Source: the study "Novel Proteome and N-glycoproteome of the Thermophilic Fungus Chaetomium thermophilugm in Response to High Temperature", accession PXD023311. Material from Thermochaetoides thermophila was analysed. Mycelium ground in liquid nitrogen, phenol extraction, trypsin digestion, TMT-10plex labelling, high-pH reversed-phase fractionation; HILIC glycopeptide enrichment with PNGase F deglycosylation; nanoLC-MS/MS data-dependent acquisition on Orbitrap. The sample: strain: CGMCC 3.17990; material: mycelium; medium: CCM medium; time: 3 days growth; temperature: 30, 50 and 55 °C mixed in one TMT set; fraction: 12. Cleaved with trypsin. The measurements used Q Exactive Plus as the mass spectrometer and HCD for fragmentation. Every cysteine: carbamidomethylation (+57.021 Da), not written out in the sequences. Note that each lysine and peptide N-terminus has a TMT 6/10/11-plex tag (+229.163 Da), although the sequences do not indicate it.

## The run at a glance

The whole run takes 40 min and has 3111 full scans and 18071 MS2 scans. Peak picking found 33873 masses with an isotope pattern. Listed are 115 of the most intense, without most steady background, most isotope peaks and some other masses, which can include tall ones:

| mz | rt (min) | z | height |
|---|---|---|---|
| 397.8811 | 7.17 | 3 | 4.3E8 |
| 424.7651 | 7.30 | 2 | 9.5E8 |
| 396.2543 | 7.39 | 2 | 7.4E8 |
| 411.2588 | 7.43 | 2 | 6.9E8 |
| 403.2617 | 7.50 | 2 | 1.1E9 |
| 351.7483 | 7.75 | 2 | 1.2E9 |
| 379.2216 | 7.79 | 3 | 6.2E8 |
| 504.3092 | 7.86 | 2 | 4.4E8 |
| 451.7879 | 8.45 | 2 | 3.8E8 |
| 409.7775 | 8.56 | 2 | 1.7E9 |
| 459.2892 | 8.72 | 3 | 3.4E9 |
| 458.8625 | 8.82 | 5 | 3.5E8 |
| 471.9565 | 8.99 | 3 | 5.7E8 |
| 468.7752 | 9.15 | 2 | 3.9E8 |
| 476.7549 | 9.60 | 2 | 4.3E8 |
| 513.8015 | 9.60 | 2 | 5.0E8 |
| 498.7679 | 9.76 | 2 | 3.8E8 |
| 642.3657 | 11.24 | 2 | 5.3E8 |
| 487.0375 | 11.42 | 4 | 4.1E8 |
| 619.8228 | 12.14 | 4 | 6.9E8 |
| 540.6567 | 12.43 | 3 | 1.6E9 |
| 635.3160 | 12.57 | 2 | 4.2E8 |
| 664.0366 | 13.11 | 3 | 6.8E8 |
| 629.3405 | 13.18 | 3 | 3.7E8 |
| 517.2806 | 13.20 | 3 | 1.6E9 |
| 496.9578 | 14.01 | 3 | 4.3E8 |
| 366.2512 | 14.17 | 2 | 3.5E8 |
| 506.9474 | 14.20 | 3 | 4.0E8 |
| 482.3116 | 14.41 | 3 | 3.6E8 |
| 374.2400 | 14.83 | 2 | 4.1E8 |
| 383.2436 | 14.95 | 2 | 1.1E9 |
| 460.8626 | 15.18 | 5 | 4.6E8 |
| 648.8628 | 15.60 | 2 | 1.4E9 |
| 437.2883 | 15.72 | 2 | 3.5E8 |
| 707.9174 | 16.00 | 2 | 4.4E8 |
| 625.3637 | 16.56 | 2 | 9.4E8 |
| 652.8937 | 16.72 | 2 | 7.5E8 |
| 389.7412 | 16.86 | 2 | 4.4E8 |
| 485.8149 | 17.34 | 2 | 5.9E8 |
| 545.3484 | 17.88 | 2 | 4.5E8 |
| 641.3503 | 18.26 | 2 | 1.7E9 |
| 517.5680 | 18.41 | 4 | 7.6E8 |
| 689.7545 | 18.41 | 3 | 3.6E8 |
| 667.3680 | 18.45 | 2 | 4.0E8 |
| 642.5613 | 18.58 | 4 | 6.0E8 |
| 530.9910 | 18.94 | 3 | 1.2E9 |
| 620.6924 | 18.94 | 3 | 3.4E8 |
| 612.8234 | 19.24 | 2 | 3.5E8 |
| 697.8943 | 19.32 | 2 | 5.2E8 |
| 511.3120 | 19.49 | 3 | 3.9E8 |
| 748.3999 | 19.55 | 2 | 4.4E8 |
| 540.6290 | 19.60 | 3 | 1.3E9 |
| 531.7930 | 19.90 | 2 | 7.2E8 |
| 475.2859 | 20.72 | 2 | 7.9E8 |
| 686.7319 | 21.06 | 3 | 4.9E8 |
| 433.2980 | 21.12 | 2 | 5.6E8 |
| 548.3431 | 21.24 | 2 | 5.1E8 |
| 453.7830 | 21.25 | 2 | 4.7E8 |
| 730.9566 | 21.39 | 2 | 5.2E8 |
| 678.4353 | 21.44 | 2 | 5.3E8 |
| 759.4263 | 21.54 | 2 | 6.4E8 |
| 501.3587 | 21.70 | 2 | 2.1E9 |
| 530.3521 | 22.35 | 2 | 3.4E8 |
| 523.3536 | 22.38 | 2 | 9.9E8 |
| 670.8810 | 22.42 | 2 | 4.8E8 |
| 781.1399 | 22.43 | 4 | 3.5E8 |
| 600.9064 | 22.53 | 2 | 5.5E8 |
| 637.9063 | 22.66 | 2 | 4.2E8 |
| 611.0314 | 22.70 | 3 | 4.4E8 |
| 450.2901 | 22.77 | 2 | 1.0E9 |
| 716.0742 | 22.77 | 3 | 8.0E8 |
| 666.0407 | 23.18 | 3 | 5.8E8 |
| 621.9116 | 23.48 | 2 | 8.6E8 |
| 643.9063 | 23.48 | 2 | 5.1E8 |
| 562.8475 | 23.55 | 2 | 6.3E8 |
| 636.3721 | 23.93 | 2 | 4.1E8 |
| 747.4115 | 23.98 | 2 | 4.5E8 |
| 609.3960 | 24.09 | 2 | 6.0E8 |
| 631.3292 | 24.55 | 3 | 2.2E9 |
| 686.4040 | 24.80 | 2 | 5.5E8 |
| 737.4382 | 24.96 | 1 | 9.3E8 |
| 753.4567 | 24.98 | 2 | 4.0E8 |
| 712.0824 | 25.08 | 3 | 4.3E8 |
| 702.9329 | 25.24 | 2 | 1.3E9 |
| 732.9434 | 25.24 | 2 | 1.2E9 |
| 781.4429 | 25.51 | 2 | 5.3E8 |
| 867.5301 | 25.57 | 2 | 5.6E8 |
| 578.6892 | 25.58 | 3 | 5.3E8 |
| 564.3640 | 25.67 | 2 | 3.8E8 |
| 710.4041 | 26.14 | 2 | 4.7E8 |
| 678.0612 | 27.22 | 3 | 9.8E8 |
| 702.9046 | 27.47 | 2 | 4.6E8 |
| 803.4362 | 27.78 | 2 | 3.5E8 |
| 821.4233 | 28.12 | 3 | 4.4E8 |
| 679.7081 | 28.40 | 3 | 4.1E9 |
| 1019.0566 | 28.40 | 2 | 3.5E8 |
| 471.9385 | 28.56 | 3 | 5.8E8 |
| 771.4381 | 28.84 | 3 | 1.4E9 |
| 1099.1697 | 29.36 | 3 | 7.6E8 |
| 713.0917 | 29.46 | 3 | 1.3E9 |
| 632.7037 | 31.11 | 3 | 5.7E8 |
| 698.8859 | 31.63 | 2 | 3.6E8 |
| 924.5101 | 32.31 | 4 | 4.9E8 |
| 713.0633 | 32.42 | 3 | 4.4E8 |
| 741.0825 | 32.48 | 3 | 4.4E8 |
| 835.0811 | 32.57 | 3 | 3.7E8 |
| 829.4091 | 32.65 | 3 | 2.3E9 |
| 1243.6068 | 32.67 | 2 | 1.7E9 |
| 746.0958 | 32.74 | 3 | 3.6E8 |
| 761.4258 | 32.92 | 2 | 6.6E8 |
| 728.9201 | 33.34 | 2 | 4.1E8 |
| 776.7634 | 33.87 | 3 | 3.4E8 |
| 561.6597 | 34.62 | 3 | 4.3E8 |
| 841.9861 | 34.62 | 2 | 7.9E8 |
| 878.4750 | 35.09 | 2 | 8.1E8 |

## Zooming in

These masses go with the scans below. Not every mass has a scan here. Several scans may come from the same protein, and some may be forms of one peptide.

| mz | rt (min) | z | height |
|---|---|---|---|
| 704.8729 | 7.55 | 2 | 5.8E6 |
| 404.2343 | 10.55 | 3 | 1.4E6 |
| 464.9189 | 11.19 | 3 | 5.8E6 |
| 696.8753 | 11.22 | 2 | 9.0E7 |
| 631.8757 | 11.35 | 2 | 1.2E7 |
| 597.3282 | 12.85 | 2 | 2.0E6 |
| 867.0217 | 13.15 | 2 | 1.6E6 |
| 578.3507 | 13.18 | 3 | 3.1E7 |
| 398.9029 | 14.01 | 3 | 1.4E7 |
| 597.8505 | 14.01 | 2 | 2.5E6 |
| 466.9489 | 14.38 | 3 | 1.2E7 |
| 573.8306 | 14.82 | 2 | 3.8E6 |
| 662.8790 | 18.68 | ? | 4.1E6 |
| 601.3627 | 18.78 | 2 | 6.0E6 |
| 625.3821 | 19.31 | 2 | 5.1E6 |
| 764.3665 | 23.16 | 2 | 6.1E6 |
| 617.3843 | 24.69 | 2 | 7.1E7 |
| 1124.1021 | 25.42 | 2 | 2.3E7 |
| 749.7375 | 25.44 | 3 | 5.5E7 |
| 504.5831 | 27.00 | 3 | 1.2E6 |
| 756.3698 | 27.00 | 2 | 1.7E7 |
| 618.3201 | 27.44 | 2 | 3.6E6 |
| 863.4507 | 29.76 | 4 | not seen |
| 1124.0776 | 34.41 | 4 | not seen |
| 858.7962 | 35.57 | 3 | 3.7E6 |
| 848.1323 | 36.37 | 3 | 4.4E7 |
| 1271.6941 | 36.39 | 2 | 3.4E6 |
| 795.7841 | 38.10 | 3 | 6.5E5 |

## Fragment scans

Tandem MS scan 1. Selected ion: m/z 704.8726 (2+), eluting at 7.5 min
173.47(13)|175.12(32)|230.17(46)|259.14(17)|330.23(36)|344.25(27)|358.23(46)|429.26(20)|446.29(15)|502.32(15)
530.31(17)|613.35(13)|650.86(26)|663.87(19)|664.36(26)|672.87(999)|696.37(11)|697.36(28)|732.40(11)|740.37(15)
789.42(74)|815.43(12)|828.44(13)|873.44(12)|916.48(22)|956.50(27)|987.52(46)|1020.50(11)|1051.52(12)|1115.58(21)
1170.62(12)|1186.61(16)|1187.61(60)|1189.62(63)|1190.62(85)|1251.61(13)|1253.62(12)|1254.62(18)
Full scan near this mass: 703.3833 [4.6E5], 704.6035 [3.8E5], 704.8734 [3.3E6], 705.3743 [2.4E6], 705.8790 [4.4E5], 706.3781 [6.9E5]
Potential peptides: {"QATM[+15.9949]SQQITR": "probable"}
Source protein: Vacuolar ATP synthase subunit e-like protein (CTHT_0012830, G0S198, Chaetomium thermophilum)
What each peak is:
175.12 y1
230.17 tag ion
259.14 y2-NH3
330.23 a1
358.23 b1
429.26 b2
502.32 a3
530.31 b3
613.35 b4-CH4SO
672.87 precursor-CH4SO(2+)
696.37 precursor-NH3(2+)
732.40 y6
815.43 y7-CH4SO
828.44 b6-CH4SO
916.48 y8-CH4SO
956.50 b7-CH4SO
987.52 y9-CH4SO
1020.50 b7
1051.52 y9
1115.58 b8-H2O
1170.62 b9-CH4SO

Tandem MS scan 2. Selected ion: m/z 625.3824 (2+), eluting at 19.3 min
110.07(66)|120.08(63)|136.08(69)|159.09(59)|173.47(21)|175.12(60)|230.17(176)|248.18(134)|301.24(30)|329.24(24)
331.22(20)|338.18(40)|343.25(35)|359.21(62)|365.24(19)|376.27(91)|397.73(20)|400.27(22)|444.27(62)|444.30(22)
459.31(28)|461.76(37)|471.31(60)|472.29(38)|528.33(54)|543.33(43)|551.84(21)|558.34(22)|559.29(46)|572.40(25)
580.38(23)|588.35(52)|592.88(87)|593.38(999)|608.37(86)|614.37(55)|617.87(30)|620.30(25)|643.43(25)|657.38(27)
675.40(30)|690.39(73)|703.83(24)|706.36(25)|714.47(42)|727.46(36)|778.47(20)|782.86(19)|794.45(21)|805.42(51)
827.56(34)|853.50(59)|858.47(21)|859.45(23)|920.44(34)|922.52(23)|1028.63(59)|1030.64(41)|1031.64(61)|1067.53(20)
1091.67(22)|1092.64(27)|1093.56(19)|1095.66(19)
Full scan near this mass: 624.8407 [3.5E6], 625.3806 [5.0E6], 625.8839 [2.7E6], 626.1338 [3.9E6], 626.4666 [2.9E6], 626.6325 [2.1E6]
Potential peptides: {"EIAALM[+15.9949]K": "probable"}
Source protein: Aspartate aminotransferase (CTHT_0031520, G0S4M3, Chaetomium thermophilum)
What each peak is:
230.17 tag ion
331.22 a1
359.21 b1
376.27 y1
444.30 a2
459.31 y2-CH4SO
472.29 b2
543.33 b3
572.40 y3-CH4SO
593.38 precursor-CH4SO(2+)
614.37 b4
643.43 y4-CH4SO
714.47 y5-CH4SO
727.46 b5
778.47 y5
827.56 y6-CH4SO

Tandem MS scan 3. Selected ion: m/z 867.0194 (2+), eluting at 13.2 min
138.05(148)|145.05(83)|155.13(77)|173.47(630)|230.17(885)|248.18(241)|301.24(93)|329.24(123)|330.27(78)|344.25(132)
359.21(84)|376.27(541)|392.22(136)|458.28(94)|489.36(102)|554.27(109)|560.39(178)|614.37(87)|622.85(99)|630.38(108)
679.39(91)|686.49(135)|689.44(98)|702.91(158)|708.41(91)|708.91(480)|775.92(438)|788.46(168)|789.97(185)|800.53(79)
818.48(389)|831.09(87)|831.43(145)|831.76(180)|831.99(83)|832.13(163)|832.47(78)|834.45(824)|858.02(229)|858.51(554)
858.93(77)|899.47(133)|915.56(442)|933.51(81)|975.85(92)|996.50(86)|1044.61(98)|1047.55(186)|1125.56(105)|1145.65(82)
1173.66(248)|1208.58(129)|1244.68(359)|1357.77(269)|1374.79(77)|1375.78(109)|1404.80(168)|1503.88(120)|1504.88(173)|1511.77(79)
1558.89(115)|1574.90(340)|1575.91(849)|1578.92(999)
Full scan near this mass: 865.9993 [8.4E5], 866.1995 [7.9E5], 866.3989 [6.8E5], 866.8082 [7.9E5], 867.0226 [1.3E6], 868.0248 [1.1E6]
Potential peptides: {"VKNDEEAIK": "secure"}
Source protein: aldehyde dehydrogenase (NAD(+)) (CTHT_0031090, G0S486, Chaetomium thermophilum)
What each peak is:
230.17 tag ion
301.24 a1
329.24 b1
376.27 y1
458.28 b4(2+)
489.36 y2
560.39 y3
622.85 b7(2+)
679.39 b8(2+)
686.49 b2
689.44 y4
702.91 y8(2+)
800.53 b3
818.48 y5
858.02 precursor-H2O(2+)
858.51 precursor-NH3(2+)
915.56 b4
933.51 y6
1044.61 b5
1047.55 y7
1145.65 a6
1173.66 b6
1244.68 b7
1357.77 b8
1404.80 y8

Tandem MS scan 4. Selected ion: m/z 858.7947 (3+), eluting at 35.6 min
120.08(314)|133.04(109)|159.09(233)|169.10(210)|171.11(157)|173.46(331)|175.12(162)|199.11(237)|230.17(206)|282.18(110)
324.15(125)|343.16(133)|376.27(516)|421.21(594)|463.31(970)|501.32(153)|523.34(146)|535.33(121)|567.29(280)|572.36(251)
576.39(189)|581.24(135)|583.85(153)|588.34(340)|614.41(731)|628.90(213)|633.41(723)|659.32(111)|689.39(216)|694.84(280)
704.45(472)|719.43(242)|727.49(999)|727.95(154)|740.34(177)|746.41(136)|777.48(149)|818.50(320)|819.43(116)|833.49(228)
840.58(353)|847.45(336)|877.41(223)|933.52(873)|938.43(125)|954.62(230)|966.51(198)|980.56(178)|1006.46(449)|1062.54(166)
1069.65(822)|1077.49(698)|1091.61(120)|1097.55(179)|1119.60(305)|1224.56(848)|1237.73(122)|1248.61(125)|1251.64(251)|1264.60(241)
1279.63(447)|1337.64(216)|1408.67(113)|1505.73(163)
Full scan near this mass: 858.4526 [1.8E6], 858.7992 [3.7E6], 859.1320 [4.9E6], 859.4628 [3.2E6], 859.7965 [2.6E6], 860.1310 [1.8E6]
Potential peptides: {"IASIILNDPALFAEW[+31.9898]QENLR": "probable"}
Source protein: Aspartate aminotransferase (CTHT_0031520, G0S4M3, Chaetomium thermophilum)
What each peak is:
120.08 immonium F
159.09 immonium W
175.12 y1
230.17 tag ion
282.18 int(PAL)
343.16 int(LND)
501.32 b3
614.41 b4
727.49 b5
840.58 b6
877.41 y6
954.62 b7
1006.46 y7
1069.65 b8
1077.49 y8
1224.56 y9
1237.73 b10
1337.64 y10
1408.67 y11
1505.73 y12

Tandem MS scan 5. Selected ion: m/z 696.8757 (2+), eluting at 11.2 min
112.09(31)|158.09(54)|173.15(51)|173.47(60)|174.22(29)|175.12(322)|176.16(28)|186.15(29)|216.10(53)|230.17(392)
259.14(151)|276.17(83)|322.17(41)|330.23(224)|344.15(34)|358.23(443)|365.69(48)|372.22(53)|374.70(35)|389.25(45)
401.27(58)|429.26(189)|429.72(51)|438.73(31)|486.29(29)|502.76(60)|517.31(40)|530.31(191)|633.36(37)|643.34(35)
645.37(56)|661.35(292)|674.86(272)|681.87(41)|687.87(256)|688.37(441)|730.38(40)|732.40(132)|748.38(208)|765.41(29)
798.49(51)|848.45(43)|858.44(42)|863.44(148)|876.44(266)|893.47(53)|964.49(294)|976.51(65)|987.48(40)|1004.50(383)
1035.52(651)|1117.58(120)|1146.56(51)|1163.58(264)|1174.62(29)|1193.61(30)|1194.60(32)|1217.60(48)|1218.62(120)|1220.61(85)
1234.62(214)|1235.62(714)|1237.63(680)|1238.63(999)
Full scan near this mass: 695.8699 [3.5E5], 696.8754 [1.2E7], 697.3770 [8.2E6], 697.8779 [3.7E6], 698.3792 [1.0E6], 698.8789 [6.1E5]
Compared with scan 1, the neutral mass is about 15.99 Da lighter. Shared peaks include scan 1's b1, b2, b3, y1 and y6. Shifted by that mass: that scan's b7 to 1004.50, y9 to 1035.52.
Potential peptides: {"QATMSQQITR": "secure"}
Source protein: Vacuolar ATP synthase subunit e-like protein (CTHT_0012830, G0S198, Chaetomium thermophilum)
What each peak is:
112.09 immonium R-NH3
158.09 y1-NH3
175.12 y1
216.10 int(SQ)
230.17 tag ion
259.14 y2-NH3
276.17 y2
330.23 a1
344.15 int(SQQ)
358.23 b1
372.22 y3-NH3
389.25 y3
401.27 a2
429.26 b2
517.31 y4
530.31 b3
633.36 a4
643.34 b4-H2O
645.37 y5
661.35 b4
687.87 precursor-H2O(2+)
688.37 precursor-NH3(2+)
730.38 b5-H2O
732.40 y6
748.38 b5
848.45 a6
858.44 b6-H2O
863.44 y7
876.44 b6
964.49 y8
976.51 a7
987.48 b7-NH3
1004.50 b7
1035.52 y9
1117.58 b8
1218.62 b9

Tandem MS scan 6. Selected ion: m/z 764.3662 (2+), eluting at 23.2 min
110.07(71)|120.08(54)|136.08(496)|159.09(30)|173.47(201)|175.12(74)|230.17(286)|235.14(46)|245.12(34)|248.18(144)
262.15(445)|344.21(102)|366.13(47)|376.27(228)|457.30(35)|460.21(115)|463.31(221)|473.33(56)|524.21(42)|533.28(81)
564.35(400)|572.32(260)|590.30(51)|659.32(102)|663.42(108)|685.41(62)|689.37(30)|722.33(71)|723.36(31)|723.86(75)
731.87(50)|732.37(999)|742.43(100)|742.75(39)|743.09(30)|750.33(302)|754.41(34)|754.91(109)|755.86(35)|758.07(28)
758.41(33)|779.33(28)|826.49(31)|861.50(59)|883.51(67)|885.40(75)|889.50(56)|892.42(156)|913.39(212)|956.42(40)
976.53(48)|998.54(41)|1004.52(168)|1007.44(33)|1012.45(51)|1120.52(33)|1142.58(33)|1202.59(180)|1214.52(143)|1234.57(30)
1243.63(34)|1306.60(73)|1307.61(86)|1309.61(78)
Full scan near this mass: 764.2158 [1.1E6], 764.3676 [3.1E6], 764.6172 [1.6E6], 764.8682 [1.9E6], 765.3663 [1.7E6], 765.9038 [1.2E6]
Potential peptides: {"NLDLGFDM[+15.9949]DSR": "secure"}
Source protein: Putative ABC transporter protein (CTHT_0068740, G0SH54, Chaetomium thermophilum)
What each peak is:
120.08 immonium F
175.12 y1
230.17 tag ion
245.12 y2-NH3
262.15 y2
344.21 b1
457.30 b2
460.21 y4-CH4SO
524.21 y4
572.32 b3
685.41 b4
732.37 precursor-CH4SO(2+)
742.43 b5
755.86 precursor-NH3(2+)
779.33 y7-CH4SO
861.50 a6
889.50 b6
892.42 y8-CH4SO
956.42 y8
976.53 a7
1004.52 b7
1007.44 y9-CH4SO
1120.52 y10-CH4SO
1202.59 b9-CH4SO

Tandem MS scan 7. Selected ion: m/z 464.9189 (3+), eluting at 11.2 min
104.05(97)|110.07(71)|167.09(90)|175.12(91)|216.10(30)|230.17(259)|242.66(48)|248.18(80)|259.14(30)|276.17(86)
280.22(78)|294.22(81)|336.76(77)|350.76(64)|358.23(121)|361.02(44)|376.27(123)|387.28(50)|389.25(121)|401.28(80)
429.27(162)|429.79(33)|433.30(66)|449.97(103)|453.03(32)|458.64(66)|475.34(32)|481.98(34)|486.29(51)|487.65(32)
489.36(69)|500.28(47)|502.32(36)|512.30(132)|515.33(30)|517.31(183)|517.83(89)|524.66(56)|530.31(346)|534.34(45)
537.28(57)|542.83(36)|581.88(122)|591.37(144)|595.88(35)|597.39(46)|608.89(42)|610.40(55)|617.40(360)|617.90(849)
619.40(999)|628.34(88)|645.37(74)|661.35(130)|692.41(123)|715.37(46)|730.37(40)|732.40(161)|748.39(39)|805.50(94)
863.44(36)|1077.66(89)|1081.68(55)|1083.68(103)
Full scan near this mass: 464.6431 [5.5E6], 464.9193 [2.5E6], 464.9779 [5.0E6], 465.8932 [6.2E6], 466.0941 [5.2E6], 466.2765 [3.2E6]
Same neutral mass as scan 5, in a different charge state and at about the same time. Recurring here: scan 5's b5, y1, y2, y3, y4, y5, y6 and y7.
Potential peptides: {"QATMSQQITR": "secure"}
Source protein: Vacuolar ATP synthase subunit e-like protein (CTHT_0012830, G0S198, Chaetomium thermophilum)
What each peak is:
104.05 immonium M
175.12 y1
230.17 tag ion
259.14 y2-NH3
276.17 y2
358.23 b1
389.25 y3
429.27 b2
500.28 y4-NH3
502.32 a3
512.30 b3-H2O
517.31 y4
530.31 b3
628.34 y5-NH3
645.37 y5
661.35 b4
715.37 y6-NH3
730.37 b5-H2O
732.40 y6
748.39 b5
863.44 y7

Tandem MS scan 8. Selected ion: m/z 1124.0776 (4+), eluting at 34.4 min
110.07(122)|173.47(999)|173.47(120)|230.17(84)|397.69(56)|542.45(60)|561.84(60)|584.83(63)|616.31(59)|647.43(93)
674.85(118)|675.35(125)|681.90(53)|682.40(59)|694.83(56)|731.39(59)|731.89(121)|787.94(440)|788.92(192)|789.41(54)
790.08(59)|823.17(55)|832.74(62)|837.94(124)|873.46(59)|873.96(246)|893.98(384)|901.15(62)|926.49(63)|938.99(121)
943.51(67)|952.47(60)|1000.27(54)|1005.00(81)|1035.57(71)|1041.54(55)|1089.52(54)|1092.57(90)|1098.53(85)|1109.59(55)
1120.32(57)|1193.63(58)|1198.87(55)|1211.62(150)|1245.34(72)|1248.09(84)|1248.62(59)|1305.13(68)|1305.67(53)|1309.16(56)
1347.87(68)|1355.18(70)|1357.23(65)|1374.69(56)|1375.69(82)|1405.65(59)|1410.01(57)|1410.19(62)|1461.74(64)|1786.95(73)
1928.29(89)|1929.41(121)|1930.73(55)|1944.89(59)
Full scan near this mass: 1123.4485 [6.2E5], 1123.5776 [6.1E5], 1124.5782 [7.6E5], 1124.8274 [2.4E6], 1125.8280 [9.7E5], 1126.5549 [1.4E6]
Potential peptides: {"SPFFQDFIHLNVAMMTSNNALVPDPDKQDDLASK": "probable"}
Source protein: Dolichyl-phosphate-mannose--protein mannosyltransferase (CTHT_0008630, G0S039, Chaetomium thermophilum)
What each peak is:
110.07 immonium H
230.17 tag ion
647.43 y4
674.85 b9(2+)
675.35 b9(2+) M+1
681.90 y8(2+)
682.40 y8(2+) M+1
731.39 b10(2+)
787.94 y10(2+)
837.94 b12(2+)
873.46 b13(2+)
893.98 y12(2+)
938.99 b14(2+)
943.51 y13(2+)
1035.57 y15(2+)
1089.52 b17-H2O(2+)
1098.53 b7
1193.63 b8-H2O
1211.62 b8
1248.09 b20(2+)
1309.16 y20(2+)
1374.69 y21(2+)
1410.19 y22(2+)
1786.95 y12

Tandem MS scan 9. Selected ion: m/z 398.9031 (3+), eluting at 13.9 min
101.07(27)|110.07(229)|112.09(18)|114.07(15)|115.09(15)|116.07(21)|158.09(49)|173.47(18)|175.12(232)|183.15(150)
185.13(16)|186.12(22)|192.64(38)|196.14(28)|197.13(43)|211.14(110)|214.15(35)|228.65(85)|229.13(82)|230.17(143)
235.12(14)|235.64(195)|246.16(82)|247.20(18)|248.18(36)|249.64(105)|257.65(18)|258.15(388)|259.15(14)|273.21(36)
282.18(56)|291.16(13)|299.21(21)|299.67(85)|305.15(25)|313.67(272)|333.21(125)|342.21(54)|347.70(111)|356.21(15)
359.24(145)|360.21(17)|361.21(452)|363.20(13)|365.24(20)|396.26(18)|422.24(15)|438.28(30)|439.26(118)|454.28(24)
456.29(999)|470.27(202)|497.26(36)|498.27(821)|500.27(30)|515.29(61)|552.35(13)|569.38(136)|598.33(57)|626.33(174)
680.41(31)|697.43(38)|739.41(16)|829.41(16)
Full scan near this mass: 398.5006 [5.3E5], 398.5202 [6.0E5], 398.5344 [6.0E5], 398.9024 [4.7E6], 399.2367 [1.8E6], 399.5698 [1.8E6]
Potential peptides: {"MHQLPLAR": "secure"}
Source protein: Core Histone H2A/H2B/H3 domain-containing protein (CTHT_0022520, G0S4E4, Chaetomium thermophilum)
What each peak is:
101.07 immonium Q
110.07 immonium H
112.09 immonium R-NH3
158.09 y1-NH3
175.12 y1
183.15 int(LP-CO)
185.13 int(LA)
211.14 int(LP)
228.65 y4(2+)
229.13 y2-NH3
230.17 tag ion
246.16 y2
249.64 b2(2+)
282.18 int(PLA)
305.15 b3-NH3(2+)
313.67 b3(2+)
333.21 a1
342.21 y3-NH3
359.24 y3
361.21 b1
438.28 y4-H2O
439.26 y4-NH3
456.29 y4
470.27 a2
498.27 b2
552.35 y5-NH3
569.38 y5
598.33 a3
626.33 b3
680.41 y6-NH3
697.43 y6
739.41 b4

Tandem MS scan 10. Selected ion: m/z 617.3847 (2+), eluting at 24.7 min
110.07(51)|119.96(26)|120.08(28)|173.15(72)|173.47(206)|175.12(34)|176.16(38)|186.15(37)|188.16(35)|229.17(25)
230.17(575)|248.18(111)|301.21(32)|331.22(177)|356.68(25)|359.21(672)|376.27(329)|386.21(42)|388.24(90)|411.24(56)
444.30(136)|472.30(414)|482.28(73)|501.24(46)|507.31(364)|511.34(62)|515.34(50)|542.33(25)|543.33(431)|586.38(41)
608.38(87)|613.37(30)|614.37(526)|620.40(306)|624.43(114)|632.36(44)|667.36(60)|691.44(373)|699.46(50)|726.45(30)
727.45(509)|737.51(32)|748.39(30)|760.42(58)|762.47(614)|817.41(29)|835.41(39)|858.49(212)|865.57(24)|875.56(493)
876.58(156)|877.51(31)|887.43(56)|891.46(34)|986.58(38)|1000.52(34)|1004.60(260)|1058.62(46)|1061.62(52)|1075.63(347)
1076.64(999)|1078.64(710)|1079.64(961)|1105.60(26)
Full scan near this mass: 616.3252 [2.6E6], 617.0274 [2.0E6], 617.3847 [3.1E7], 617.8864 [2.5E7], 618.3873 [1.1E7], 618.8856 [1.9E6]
Relative to scan 2, the neutral mass is about 16.00 Da lighter. Shared peaks include that scan's b1, b2, b3, b4, b5 and y1. Shifted by that mass: that scan's y5 to 762.47.
Potential peptides: {"EIAALMK": "secure"}
Source protein: Aspartate aminotransferase (CTHT_0031520, G0S4M3, Chaetomium thermophilum)
What each peak is:
230.17 tag ion
331.22 a1
359.21 b1
376.27 y1
444.30 a2
472.30 b2
507.31 y2
515.34 a3
543.33 b3
586.38 a4
608.38 precursor-H2O(2+)
614.37 b4
620.40 y3
691.44 y4
699.46 a5
727.45 b5
762.47 y5
858.49 b6
875.56 y6

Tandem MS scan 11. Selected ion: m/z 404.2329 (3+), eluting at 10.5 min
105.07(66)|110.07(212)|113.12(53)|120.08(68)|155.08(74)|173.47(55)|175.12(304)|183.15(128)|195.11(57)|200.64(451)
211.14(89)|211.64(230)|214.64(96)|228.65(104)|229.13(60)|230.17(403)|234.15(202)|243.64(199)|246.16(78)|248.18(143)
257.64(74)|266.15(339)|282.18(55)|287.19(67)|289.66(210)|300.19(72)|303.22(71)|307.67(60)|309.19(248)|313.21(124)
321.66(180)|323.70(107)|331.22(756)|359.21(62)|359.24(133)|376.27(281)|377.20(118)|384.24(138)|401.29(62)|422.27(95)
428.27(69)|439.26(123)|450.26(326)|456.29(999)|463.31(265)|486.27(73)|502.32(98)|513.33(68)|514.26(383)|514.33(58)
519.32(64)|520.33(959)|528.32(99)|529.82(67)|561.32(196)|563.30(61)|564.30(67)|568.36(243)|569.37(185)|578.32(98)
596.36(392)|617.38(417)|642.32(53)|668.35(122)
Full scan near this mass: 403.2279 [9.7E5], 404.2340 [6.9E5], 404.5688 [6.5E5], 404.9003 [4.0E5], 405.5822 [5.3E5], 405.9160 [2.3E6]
Relative to scan 9, the neutral mass is about 15.99 Da heavier. Shared peaks include scan 9's y1, y2, y3, y4, y4(2+) and y5. Shifted by that mass, divided by the ion's charge: scan 9's b1 to 377.20, b2 to 514.26, b2(2+) to 257.64, b3 to 642.32, b3(2+) to 321.66.
Potential peptides: {"M[+15.9949]HQLPLAR": "secure"}
Source protein: Core Histone H2A/H2B/H3 domain-containing protein (CTHT_0022520, G0S4E4, Chaetomium thermophilum)
What each peak is:
110.07 immonium H
175.12 y1
228.65 y4(2+)
229.13 y2-NH3
230.17 tag ion
246.16 y2
257.64 b2(2+)
282.18 int(PLA)
321.66 b3(2+)
359.24 y3
377.20 b1
439.26 y4-NH3
450.26 b2-CH4SO
456.29 y4
486.27 a2
514.26 b2
569.37 y5
578.32 b3-CH4SO
642.32 b3

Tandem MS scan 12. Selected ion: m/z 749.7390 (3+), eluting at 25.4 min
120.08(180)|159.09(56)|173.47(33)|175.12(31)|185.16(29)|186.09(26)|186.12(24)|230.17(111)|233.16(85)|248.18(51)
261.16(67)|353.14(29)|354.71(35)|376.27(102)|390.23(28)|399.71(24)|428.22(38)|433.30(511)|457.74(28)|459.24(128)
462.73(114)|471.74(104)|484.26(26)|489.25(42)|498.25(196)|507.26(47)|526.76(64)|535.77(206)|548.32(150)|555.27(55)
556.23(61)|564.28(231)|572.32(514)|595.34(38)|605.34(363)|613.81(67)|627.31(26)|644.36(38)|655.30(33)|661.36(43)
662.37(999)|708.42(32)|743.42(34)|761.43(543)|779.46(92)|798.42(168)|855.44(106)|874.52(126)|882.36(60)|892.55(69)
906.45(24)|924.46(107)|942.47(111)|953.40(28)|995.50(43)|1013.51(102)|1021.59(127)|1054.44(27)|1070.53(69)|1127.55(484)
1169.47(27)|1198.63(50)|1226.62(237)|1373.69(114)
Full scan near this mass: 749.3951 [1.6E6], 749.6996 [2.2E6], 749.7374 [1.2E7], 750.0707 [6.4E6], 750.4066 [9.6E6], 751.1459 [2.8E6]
Potential peptides: {"NDLPEGSAGGVFIVGGN[+0.9840]GK": "secure"}
Source protein: Vacuolar ATP synthase subunit e-like protein (CTHT_0012830, G0S198, Chaetomium thermophilum)
What each peak is:
120.08 immonium F
186.09 int(AGG)
230.17 tag ion
233.16 int(FI-CO)
261.16 int(FI)
376.27 y1
433.30 y2
459.24 b2
548.32 y3
572.32 b3
605.34 y4
662.37 y5
761.43 y6
798.42 b5
855.44 b6
874.52 y7
924.46 b7-H2O
942.47 b7
995.50 b8-H2O
1013.51 b8
1021.59 y8
1070.53 b9
1127.55 b10
1198.63 a11
1226.62 b11
1373.69 b12

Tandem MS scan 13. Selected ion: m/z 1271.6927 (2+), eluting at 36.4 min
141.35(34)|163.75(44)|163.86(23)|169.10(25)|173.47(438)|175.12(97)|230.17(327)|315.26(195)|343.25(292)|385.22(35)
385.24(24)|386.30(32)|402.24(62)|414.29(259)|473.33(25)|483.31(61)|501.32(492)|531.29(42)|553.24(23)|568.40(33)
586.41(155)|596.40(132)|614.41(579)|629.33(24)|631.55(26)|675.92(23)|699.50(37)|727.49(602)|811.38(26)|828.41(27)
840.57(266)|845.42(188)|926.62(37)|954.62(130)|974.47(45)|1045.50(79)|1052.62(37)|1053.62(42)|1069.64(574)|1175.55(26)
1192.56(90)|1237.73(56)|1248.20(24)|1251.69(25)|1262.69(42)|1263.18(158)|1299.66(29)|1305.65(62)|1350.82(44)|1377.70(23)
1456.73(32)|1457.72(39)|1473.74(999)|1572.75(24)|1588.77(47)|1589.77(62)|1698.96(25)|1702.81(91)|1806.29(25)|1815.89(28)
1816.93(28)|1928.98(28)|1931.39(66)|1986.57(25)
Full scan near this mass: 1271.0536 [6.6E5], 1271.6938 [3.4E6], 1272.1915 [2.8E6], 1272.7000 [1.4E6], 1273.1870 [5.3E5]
Relative to scan 4, the neutral mass is about 31.99 Da lighter. Shared peaks include that scan's b3, b4, b5, b6, b7, b8, b10 and y1. Moved by the same mass: that scan's y6 to 845.42, y7 to 974.47, y8 to 1045.50, y9 to 1192.56, y10 to 1305.65.
Potential peptides: {"IASIILNDPALFAEWQENLR": "secure"}
Source protein: Aspartate aminotransferase (CTHT_0031520, G0S4M3, Chaetomium thermophilum)
What each peak is:
169.10 int(PA)
175.12 y1
230.17 tag ion
315.26 a1
343.25 b1
385.22 y3-NH3
385.24 int(ASII)
386.30 a2
402.24 y3
414.29 b2
473.33 a3
483.31 b3-H2O
501.32 b3
531.29 y4
586.41 a4
596.40 b4-H2O
614.41 b4
629.33 int(PALFAE)
699.50 a5
727.49 b5
840.57 b6
845.42 y6
926.62 a7
954.62 b7
974.47 y7
1045.50 y8
1052.62 b8-NH3
1053.62 b8-NH3 M+1
1069.64 b8
1175.55 y9-NH3
1192.56 y9
1237.73 b10
1262.69 precursor-H2O(2+)
1263.18 precursor-NH3(2+)
1305.65 y10
1350.82 b11
1456.73 y12-NH3
1457.72 y12-NH3 M+1
1473.74 y12
1588.77 y13
1589.77 y13 M+1
1702.81 y14
1815.89 y15
1928.98 y16

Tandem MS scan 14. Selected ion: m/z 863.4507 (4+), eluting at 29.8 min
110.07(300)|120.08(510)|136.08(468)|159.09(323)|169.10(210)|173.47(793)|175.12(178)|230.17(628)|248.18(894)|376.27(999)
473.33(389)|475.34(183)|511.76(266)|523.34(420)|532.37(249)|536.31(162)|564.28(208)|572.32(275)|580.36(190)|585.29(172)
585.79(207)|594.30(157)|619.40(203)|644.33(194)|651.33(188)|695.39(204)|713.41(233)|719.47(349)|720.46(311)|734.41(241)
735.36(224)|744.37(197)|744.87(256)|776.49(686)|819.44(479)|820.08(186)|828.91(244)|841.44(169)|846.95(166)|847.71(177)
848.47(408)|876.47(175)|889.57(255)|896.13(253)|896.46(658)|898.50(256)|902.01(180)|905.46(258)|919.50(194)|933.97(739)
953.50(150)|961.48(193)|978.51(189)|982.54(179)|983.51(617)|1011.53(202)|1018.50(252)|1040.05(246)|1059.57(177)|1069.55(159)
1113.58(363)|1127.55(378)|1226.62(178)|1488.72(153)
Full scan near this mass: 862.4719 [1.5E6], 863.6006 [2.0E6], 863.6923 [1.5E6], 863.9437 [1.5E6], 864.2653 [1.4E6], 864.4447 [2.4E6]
Against scan 12, this peptide measures about 1203.58 Da heavier. The peaks in common include scan 12's b3, b10 and b11.
Potential peptides: {"NDLPEGSAGGVFIVGGNGKIDIDNTFETR": "uncertain"}
Source protein: Vacuolar ATP synthase subunit e-like protein (CTHT_0012830, G0S198, Chaetomium thermophilum), if the peptide is right
What each peak is:
120.08 immonium F
175.12 y1
230.17 tag ion
572.32 b3
819.44 y12(2+)
896.46 y14-NH3(2+)
1127.55 b10
1226.62 b11

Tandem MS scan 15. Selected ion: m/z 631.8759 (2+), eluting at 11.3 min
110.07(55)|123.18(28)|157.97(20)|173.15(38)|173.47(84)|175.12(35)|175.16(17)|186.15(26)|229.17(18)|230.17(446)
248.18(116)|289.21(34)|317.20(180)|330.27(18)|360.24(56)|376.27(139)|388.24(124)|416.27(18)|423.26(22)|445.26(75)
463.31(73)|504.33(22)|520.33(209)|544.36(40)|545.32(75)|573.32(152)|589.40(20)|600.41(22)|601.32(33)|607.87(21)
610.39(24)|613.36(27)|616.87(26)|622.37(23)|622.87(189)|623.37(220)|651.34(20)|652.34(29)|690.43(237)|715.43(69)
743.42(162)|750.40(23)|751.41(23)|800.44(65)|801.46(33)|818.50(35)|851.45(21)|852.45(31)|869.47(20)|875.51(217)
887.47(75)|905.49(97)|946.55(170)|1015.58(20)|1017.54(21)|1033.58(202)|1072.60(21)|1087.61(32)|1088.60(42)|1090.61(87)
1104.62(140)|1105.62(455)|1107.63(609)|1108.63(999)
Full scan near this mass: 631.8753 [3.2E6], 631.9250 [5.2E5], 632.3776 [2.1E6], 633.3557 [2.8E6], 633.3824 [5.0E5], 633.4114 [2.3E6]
Potential peptides: {"SAGQGLGSK": "secure"}
Source protein: Putative cyclophilin protein (CTHT_0002650, G0RZE2, Chaetomium thermophilum)
What each peak is:
230.17 tag ion
289.21 a1
317.20 b1
360.24 a2
376.27 y1
388.24 b2
445.26 b3
463.31 y2
520.33 y3
545.32 a4
573.32 b4
622.87 precursor-H2O(2+)
623.37 precursor-H2O(2+) M+1
690.43 y5
715.43 a6
743.42 b6
800.44 b7
801.46 y6-NH3
818.50 y6
869.47 b8-H2O
875.51 y7
887.47 b8
946.55 y8

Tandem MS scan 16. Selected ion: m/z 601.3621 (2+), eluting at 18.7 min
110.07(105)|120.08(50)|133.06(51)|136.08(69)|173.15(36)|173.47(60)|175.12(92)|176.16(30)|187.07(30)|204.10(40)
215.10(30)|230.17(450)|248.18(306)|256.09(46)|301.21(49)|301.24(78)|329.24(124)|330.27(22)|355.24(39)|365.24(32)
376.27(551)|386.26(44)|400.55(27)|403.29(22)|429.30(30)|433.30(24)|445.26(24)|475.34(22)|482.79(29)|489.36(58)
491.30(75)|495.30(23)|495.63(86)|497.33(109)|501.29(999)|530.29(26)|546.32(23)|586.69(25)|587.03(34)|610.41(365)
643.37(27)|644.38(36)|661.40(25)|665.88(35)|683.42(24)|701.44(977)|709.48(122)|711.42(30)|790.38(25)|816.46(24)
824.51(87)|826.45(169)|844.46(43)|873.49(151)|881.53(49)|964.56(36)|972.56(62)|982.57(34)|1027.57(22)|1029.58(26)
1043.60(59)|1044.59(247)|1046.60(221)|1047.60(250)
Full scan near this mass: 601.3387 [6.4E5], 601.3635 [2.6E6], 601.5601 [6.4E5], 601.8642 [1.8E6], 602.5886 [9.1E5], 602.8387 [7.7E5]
Potential peptides: {"VGDPLDK": "probable"}
Source protein: aldehyde dehydrogenase (NAD(+)) (CTHT_0031090, G0S486, Chaetomium thermophilum)
What each peak is:
230.17 tag ion
301.24 a1
329.24 b1
376.27 y1
386.26 b2
491.30 y2
501.29 b3
683.42 y4-H2O
701.44 y4
711.42 b5
816.46 y5
826.45 b6
873.49 y6

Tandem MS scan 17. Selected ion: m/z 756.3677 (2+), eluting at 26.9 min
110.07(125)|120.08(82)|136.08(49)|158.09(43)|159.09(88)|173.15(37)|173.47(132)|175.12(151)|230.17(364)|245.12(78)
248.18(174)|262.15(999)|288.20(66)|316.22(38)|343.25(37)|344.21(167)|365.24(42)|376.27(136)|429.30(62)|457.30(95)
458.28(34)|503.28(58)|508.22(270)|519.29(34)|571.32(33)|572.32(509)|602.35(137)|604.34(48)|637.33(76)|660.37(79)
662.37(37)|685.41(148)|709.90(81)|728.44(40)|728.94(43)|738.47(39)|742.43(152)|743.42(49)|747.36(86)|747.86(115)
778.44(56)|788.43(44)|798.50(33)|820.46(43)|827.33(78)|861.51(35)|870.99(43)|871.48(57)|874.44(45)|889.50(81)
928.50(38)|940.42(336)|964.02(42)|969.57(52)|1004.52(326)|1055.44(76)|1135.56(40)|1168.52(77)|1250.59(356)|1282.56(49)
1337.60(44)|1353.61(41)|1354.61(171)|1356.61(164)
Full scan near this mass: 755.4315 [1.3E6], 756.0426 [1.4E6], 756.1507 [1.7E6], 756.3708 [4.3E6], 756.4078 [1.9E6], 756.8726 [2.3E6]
Against scan 6, the neutral mass is about 16.00 Da lighter. The peaks in common include that scan's b2, b3, b4, b5, b6, b7, y1 and y2. Moved by the same mass: scan 6's y4 to 508.22, y8 to 940.42.
Potential peptides: {"NLDLGFDMDSR": "secure"}
Source protein: Putative ABC transporter protein (CTHT_0068740, G0SH54, Chaetomium thermophilum)
What each peak is:
120.08 immonium F
158.09 y1-NH3
175.12 y1
230.17 tag ion
245.12 y2-NH3
262.15 y2
316.22 a1
344.21 b1
429.30 a2
457.30 b2
508.22 y4
572.32 b3
685.41 b4
742.43 b5
747.36 precursor-H2O(2+)
747.86 precursor-NH3(2+)
827.33 y7
871.48 b6-H2O
889.50 b6
940.42 y8
1004.52 b7
1055.44 y9
1135.56 b8
1168.52 y10
1250.59 b9

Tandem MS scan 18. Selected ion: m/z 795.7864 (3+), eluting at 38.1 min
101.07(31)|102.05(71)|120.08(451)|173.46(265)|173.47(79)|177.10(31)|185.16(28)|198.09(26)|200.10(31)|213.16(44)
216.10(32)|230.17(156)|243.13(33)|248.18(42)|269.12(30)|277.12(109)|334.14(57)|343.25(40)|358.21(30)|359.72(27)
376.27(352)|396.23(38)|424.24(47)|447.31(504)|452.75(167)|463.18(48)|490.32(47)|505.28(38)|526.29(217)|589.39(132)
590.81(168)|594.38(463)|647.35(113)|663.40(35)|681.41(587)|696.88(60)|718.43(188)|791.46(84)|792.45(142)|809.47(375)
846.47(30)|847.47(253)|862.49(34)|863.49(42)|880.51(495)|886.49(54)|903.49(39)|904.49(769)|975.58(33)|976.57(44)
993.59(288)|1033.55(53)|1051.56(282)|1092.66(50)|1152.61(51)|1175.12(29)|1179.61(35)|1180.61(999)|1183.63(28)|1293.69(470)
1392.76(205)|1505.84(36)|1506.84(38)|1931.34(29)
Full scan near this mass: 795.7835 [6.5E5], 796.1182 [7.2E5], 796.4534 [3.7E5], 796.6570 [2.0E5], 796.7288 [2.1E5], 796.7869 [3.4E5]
Potential peptides: {"LFVEEGFELVIAQSFAK": "secure"}
Source protein: Aspartate aminotransferase (CTHT_0031520, G0S4M3, Chaetomium thermophilum)
What each peak is:
101.07 immonium Q
102.05 immonium E
120.08 immonium F
185.16 int(LV-CO)
198.09 int(QS-H2O)
200.10 int(AQ)
213.16 int(LV)
216.10 int(QS)
230.17 tag ion
243.13 int(EL)
277.12 int(FE)
334.14 int(EGF)
343.25 b1
376.27 y1
396.23 y5-H2O(2+)
447.31 y2
463.18 int(EEGF)
490.32 b2
589.39 b3
594.38 y3
663.40 y4-H2O
681.41 y4
718.43 b4
791.46 y5-H2O
792.45 y5-NH3
809.47 y5
847.47 b5
862.49 y6-H2O
880.51 y6
886.49 b6-H2O
904.49 b6
975.58 y7-H2O
976.57 y7-NH3
993.59 y7
1033.55 b7-H2O
1051.56 b7
1092.66 y8
1152.61 a8
1180.61 b8
1293.69 b9
1392.76 b10
1505.84 b11
1506.84 b11 M+1

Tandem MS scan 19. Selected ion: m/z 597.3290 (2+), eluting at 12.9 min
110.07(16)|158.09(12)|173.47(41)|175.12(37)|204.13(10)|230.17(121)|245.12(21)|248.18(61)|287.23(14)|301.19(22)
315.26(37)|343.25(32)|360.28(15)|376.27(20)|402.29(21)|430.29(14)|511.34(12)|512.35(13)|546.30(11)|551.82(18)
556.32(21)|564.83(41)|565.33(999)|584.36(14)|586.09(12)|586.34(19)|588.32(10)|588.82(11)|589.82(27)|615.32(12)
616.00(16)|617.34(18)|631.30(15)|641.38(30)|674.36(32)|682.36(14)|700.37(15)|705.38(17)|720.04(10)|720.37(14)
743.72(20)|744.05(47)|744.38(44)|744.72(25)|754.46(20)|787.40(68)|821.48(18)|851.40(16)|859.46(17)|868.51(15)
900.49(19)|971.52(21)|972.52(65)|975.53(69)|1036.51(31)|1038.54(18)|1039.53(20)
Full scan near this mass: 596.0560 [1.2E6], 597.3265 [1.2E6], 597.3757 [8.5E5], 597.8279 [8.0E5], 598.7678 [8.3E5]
Potential peptides: {"ISM[+15.9949]AGLNSR": "probable"}
Source protein: Aspartate aminotransferase (CTHT_0031520, G0S4M3, Chaetomium thermophilum)
What each peak is:
158.09 y1-NH3
175.12 y1
230.17 tag ion
245.12 y2-NH3
315.26 a1
343.25 b1
402.29 a2
430.29 b2
546.30 y5
565.33 precursor-CH4SO(2+)
584.36 b4-CH4SO
588.32 precursor-H2O(2+)
588.82 precursor-NH3(2+)
617.34 y6
641.38 b5-CH4SO
700.37 y7-CH4SO
705.38 b5
754.46 b6-CH4SO
787.40 y8-CH4SO
851.40 y8
868.51 b7-CH4SO

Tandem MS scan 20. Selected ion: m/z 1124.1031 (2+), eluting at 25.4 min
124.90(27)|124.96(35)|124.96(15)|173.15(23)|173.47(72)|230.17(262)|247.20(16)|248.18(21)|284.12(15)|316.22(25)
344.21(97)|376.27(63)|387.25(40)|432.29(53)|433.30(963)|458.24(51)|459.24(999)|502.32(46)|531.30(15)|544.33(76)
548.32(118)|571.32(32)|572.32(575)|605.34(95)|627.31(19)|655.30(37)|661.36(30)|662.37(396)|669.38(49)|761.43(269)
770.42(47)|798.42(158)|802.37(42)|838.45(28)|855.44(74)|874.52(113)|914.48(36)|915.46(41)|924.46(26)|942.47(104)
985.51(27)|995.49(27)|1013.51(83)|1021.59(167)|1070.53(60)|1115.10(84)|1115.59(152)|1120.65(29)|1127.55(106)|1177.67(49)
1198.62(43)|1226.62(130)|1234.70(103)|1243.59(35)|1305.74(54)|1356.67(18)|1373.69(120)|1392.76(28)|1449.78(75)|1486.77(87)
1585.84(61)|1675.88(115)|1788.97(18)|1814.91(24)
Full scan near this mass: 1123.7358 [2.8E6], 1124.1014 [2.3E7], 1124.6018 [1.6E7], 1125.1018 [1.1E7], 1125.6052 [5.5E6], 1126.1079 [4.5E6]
The same neutral mass as scan 12, in a different charge state and at about the same time. Recurring here: scan 12's y1, y2, y3, y4, y5, y6, y7 and y8.
Potential peptides: {"NDLPEGSAGGVFIVGGN[+0.9840]GK": "secure"}
Source protein: Vacuolar ATP synthase subunit e-like protein (CTHT_0012830, G0S198, Chaetomium thermophilum)
What each peak is:
230.17 tag ion
284.12 int(PEG)
316.22 a1
344.21 b1
376.27 y1
433.30 y2
459.24 b2
531.30 y3-NH3
544.33 a3
548.32 y3
572.32 b3
605.34 y4
662.37 y5
669.38 b4
761.43 y6
770.42 a5
798.42 b5
838.45 y16(2+)
855.44 b6
874.52 y7
914.48 a7
924.46 b7-H2O
942.47 b7
985.51 a8
995.49 b8-H2O
1013.51 b8
1021.59 y8
1070.53 b9
1115.10 precursor-H2O(2+)
1115.59 precursor-NH3(2+)
1120.65 y9
1127.55 b10
1177.67 y10
1198.62 a11
1226.62 b11
1234.70 y11
1305.74 y12
1356.67 b12-NH3
1373.69 b12
1392.76 y13
1449.78 y14
1486.77 b13
1585.84 b14
1675.88 y16
1788.97 y17
1814.91 b17

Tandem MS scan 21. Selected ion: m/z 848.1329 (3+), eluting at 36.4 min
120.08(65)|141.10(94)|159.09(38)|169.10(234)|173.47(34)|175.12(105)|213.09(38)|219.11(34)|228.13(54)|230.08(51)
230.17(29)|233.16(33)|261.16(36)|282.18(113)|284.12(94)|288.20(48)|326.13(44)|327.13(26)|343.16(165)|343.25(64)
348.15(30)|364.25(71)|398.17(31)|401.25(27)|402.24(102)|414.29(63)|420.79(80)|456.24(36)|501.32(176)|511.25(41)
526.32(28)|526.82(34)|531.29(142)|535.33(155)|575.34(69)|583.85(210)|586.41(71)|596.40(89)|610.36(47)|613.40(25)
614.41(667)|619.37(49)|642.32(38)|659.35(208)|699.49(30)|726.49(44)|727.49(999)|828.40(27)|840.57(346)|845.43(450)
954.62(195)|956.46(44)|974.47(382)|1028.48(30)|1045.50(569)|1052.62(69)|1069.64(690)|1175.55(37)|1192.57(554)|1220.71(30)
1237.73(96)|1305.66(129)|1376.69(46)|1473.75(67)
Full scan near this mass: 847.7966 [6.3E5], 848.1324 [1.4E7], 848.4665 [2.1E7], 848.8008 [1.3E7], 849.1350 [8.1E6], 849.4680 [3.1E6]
The same neutral mass as scan 13, in a different charge state and at about the same time. Shared peaks include that scan's y3, y4, y6, y7, y8, y9, y10 and y12.
Potential peptides: {"IASIILNDPALFAEWQENLR": "secure"}
Source protein: Aspartate aminotransferase (CTHT_0031520, G0S4M3, Chaetomium thermophilum)
What each peak is:
120.08 immonium F
141.10 int(PA-CO)
159.09 immonium W
169.10 int(PA)
175.12 y1
213.09 int(DP)
219.11 int(FA)
228.13 int(LN)
230.08 int(ND)
230.17 tag ion
233.16 int(LF-CO)
261.16 int(LF)
282.18 int(PAL)
284.12 int(DPA)
288.20 y2
327.13 int(NDP)
343.16 int(LND)
343.25 b1
348.15 int(FAE)
398.17 int(NDPA)
402.24 y3
414.29 b2
456.24 int(ILND)
501.32 b3
531.29 y4
586.41 a4
596.40 b4-H2O
614.41 b4
642.32 y5-NH3
659.35 y5
699.49 a5
727.49 b5
828.40 y6-NH3
840.57 b6
845.43 y6
954.62 b7
956.46 y7-H2O
974.47 y7
1028.48 y8-NH3
1045.50 y8
1052.62 b8-NH3
1069.64 b8
1175.55 y9-NH3
1192.57 y9
1220.71 b10-NH3
1237.73 b10
1305.66 y10
1376.69 y11
1473.75 y12

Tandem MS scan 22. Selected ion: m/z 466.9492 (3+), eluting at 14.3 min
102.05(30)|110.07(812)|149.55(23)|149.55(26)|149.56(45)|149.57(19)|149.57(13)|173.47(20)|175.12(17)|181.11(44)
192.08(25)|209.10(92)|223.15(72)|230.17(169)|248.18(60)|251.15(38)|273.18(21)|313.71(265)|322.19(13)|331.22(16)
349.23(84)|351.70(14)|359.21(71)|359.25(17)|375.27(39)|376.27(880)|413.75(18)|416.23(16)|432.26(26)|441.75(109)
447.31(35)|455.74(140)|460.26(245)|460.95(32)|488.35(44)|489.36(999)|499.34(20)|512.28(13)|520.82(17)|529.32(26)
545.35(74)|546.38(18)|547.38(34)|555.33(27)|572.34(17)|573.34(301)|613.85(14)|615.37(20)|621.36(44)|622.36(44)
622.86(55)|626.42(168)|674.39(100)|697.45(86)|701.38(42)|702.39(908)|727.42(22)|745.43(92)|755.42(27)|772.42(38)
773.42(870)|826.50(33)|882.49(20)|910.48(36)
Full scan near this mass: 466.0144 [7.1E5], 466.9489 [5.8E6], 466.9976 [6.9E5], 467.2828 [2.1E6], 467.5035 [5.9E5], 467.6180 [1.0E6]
Potential peptides: {"ETIEAHIK": "secure"}
Source protein: aldehyde dehydrogenase (NAD(+)) (CTHT_0031090, G0S486, Chaetomium thermophilum)
What each peak is:
102.05 immonium E
110.07 immonium H
181.11 int(AH-CO)
209.10 int(AH)
223.15 int(HI-CO)
230.17 tag ion
251.15 int(HI)
313.71 y3(2+)
322.19 int(AHI)
331.22 a1
349.23 y4(2+)
359.21 b1
359.25 y1-NH3
376.27 y1
413.75 y5(2+)
432.26 a2
455.74 b6(2+)
460.26 b2
460.95 precursor-H2O(3+)
489.36 y2
512.28 b7(2+)
520.82 y7(2+)
545.35 a3
555.33 b3-H2O
573.34 b3
626.42 y3
674.39 a4
697.45 y4
702.39 b4
745.43 a5
755.42 b5-H2O
773.42 b5
826.50 y5
882.49 a6
910.48 b6

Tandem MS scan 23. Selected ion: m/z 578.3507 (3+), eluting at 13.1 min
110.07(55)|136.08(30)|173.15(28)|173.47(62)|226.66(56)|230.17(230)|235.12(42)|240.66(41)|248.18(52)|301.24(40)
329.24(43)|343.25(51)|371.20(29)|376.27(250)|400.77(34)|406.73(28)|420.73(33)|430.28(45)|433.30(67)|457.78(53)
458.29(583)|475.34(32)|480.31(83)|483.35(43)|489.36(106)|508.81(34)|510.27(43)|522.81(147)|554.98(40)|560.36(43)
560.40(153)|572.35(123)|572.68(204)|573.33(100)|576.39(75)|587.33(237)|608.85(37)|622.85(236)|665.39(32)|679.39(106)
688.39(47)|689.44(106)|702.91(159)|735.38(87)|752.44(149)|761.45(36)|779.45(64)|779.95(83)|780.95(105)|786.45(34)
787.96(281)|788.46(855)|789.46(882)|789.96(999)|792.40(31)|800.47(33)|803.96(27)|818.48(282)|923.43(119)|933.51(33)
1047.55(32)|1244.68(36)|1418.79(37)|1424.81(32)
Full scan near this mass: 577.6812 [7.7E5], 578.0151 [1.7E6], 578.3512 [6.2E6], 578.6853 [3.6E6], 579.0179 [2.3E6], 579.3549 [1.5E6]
The same neutral mass as scan 3, at another charge and at about the same time. Shared peaks include that scan's y1, y2, y3, y4, y5, y6, y7 and y8(2+).
Potential peptides: {"VKNDEEAIK": "secure"}
Source protein: aldehyde dehydrogenase (NAD(+)) (CTHT_0031090, G0S486, Chaetomium thermophilum)
What each peak is:
230.17 tag ion
301.24 a1
329.24 b1
376.27 y1
400.77 b3(2+)
458.29 b4(2+)
489.36 y2
522.81 b5(2+)
560.40 y3
572.35 precursor-H2O(3+)
572.68 precursor-NH3(3+)
587.33 b6(2+)
622.85 b7(2+)
679.39 b8(2+)
689.44 y4
702.91 y8(2+)
800.47 y5-H2O
818.48 y5
933.51 y6
1047.55 y7
1244.68 b7

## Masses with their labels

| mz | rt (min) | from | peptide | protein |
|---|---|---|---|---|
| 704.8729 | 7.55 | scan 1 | QATM[+15.9949]SQQITR | Vacuolar ATP synthase subunit e-like protein (G0S198) |
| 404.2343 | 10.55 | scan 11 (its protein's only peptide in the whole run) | M[+15.9949]HQLPLAR | Core Histone H2A/H2B/H3 domain-containing protein (G0S4E4) (rests on one peptide) |
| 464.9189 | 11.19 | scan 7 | QATMSQQITR | Vacuolar ATP synthase subunit e-like protein (G0S198) |
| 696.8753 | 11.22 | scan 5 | QATMSQQITR | Vacuolar ATP synthase subunit e-like protein (G0S198) |
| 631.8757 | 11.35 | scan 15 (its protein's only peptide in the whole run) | SAGQGLGSK | Putative cyclophilin protein (G0RZE2) (rests on one peptide) |
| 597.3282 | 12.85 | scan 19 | ISM[+15.9949]AGLNSR | Aspartate aminotransferase (G0S4M3) |
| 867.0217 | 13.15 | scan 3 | VKNDEEAIK | aldehyde dehydrogenase (NAD(+)) (G0S486) |
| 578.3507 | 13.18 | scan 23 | VKNDEEAIK | aldehyde dehydrogenase (NAD(+)) (G0S486) |
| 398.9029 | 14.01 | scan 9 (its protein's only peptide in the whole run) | MHQLPLAR | Core Histone H2A/H2B/H3 domain-containing protein (G0S4E4) (rests on one peptide) |
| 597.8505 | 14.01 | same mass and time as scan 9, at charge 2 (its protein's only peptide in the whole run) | MHQLPLAR | Core Histone H2A/H2B/H3 domain-containing protein (G0S4E4) (rests on one peptide) |
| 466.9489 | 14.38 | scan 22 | ETIEAHIK | aldehyde dehydrogenase (NAD(+)) (G0S486) |
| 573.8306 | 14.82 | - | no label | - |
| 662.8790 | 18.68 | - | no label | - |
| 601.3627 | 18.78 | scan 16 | VGDPLDK | aldehyde dehydrogenase (NAD(+)) (G0S486) |
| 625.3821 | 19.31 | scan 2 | EIAALM[+15.9949]K | Aspartate aminotransferase (G0S4M3) |
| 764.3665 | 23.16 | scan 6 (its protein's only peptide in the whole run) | NLDLGFDM[+15.9949]DSR | Putative ABC transporter protein (G0SH54) (rests on one peptide) |
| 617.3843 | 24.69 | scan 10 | EIAALMK | Aspartate aminotransferase (G0S4M3) |
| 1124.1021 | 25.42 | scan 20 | NDLPEGSAGGVFIVGGN[+0.9840]GK | Vacuolar ATP synthase subunit e-like protein (G0S198) |
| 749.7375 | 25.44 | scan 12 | NDLPEGSAGGVFIVGGN[+0.9840]GK | Vacuolar ATP synthase subunit e-like protein (G0S198) |
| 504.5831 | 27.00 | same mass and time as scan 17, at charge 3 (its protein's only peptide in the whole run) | NLDLGFDMDSR | Putative ABC transporter protein (G0SH54) (rests on one peptide) |
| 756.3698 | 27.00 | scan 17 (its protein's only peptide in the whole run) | NLDLGFDMDSR | Putative ABC transporter protein (G0SH54) (rests on one peptide) |
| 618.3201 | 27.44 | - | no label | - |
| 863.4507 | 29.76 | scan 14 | NDLPEGSAGGVFIVGGNGKIDIDNTFETR (uncertain) | Vacuolar ATP synthase subunit e-like protein (G0S198), if the peptide is right |
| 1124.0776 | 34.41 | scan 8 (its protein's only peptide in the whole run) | SPFFQDFIHLNVAMMTSNNALVPDPDKQDDLASK | Dolichyl-phosphate-mannose--protein mannosyltransferase (G0S039) (rests on one peptide) |
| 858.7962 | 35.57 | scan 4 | IASIILNDPALFAEW[+31.9898]QENLR | Aspartate aminotransferase (G0S4M3) |
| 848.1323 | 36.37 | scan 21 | IASIILNDPALFAEWQENLR | Aspartate aminotransferase (G0S4M3) |
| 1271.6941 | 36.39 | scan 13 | IASIILNDPALFAEWQENLR | Aspartate aminotransferase (G0S4M3) |
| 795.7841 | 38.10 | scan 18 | LFVEEGFELVIAQSFAK | Aspartate aminotransferase (G0S4M3) |

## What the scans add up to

- Scans 1, 5, 7, 12 and 20: 2 peptides of Vacuolar ATP synthase subunit e-like protein (CTHT_0012830, G0S198, Chaetomium thermophilum). These scans cover residues 67-76 and 175-193 of its 230 residues. Scan 14 may belong here too.
- Scans 2, 4, 10, 13, 18, 19 and 21: 4 peptides of Aspartate aminotransferase (CTHT_0031520, G0S4M3, Chaetomium thermophilum). These scans cover residues 242-248, 277-293, 344-363 and 426-434 of its 450 residues.
- Scans 3, 16, 22 and 23: 3 peptides of aldehyde dehydrogenase (NAD(+)) (CTHT_0031090, G0S486, Chaetomium thermophilum). These scans cover residues 295-301, 315-322 and 378-386 of its 466 residues.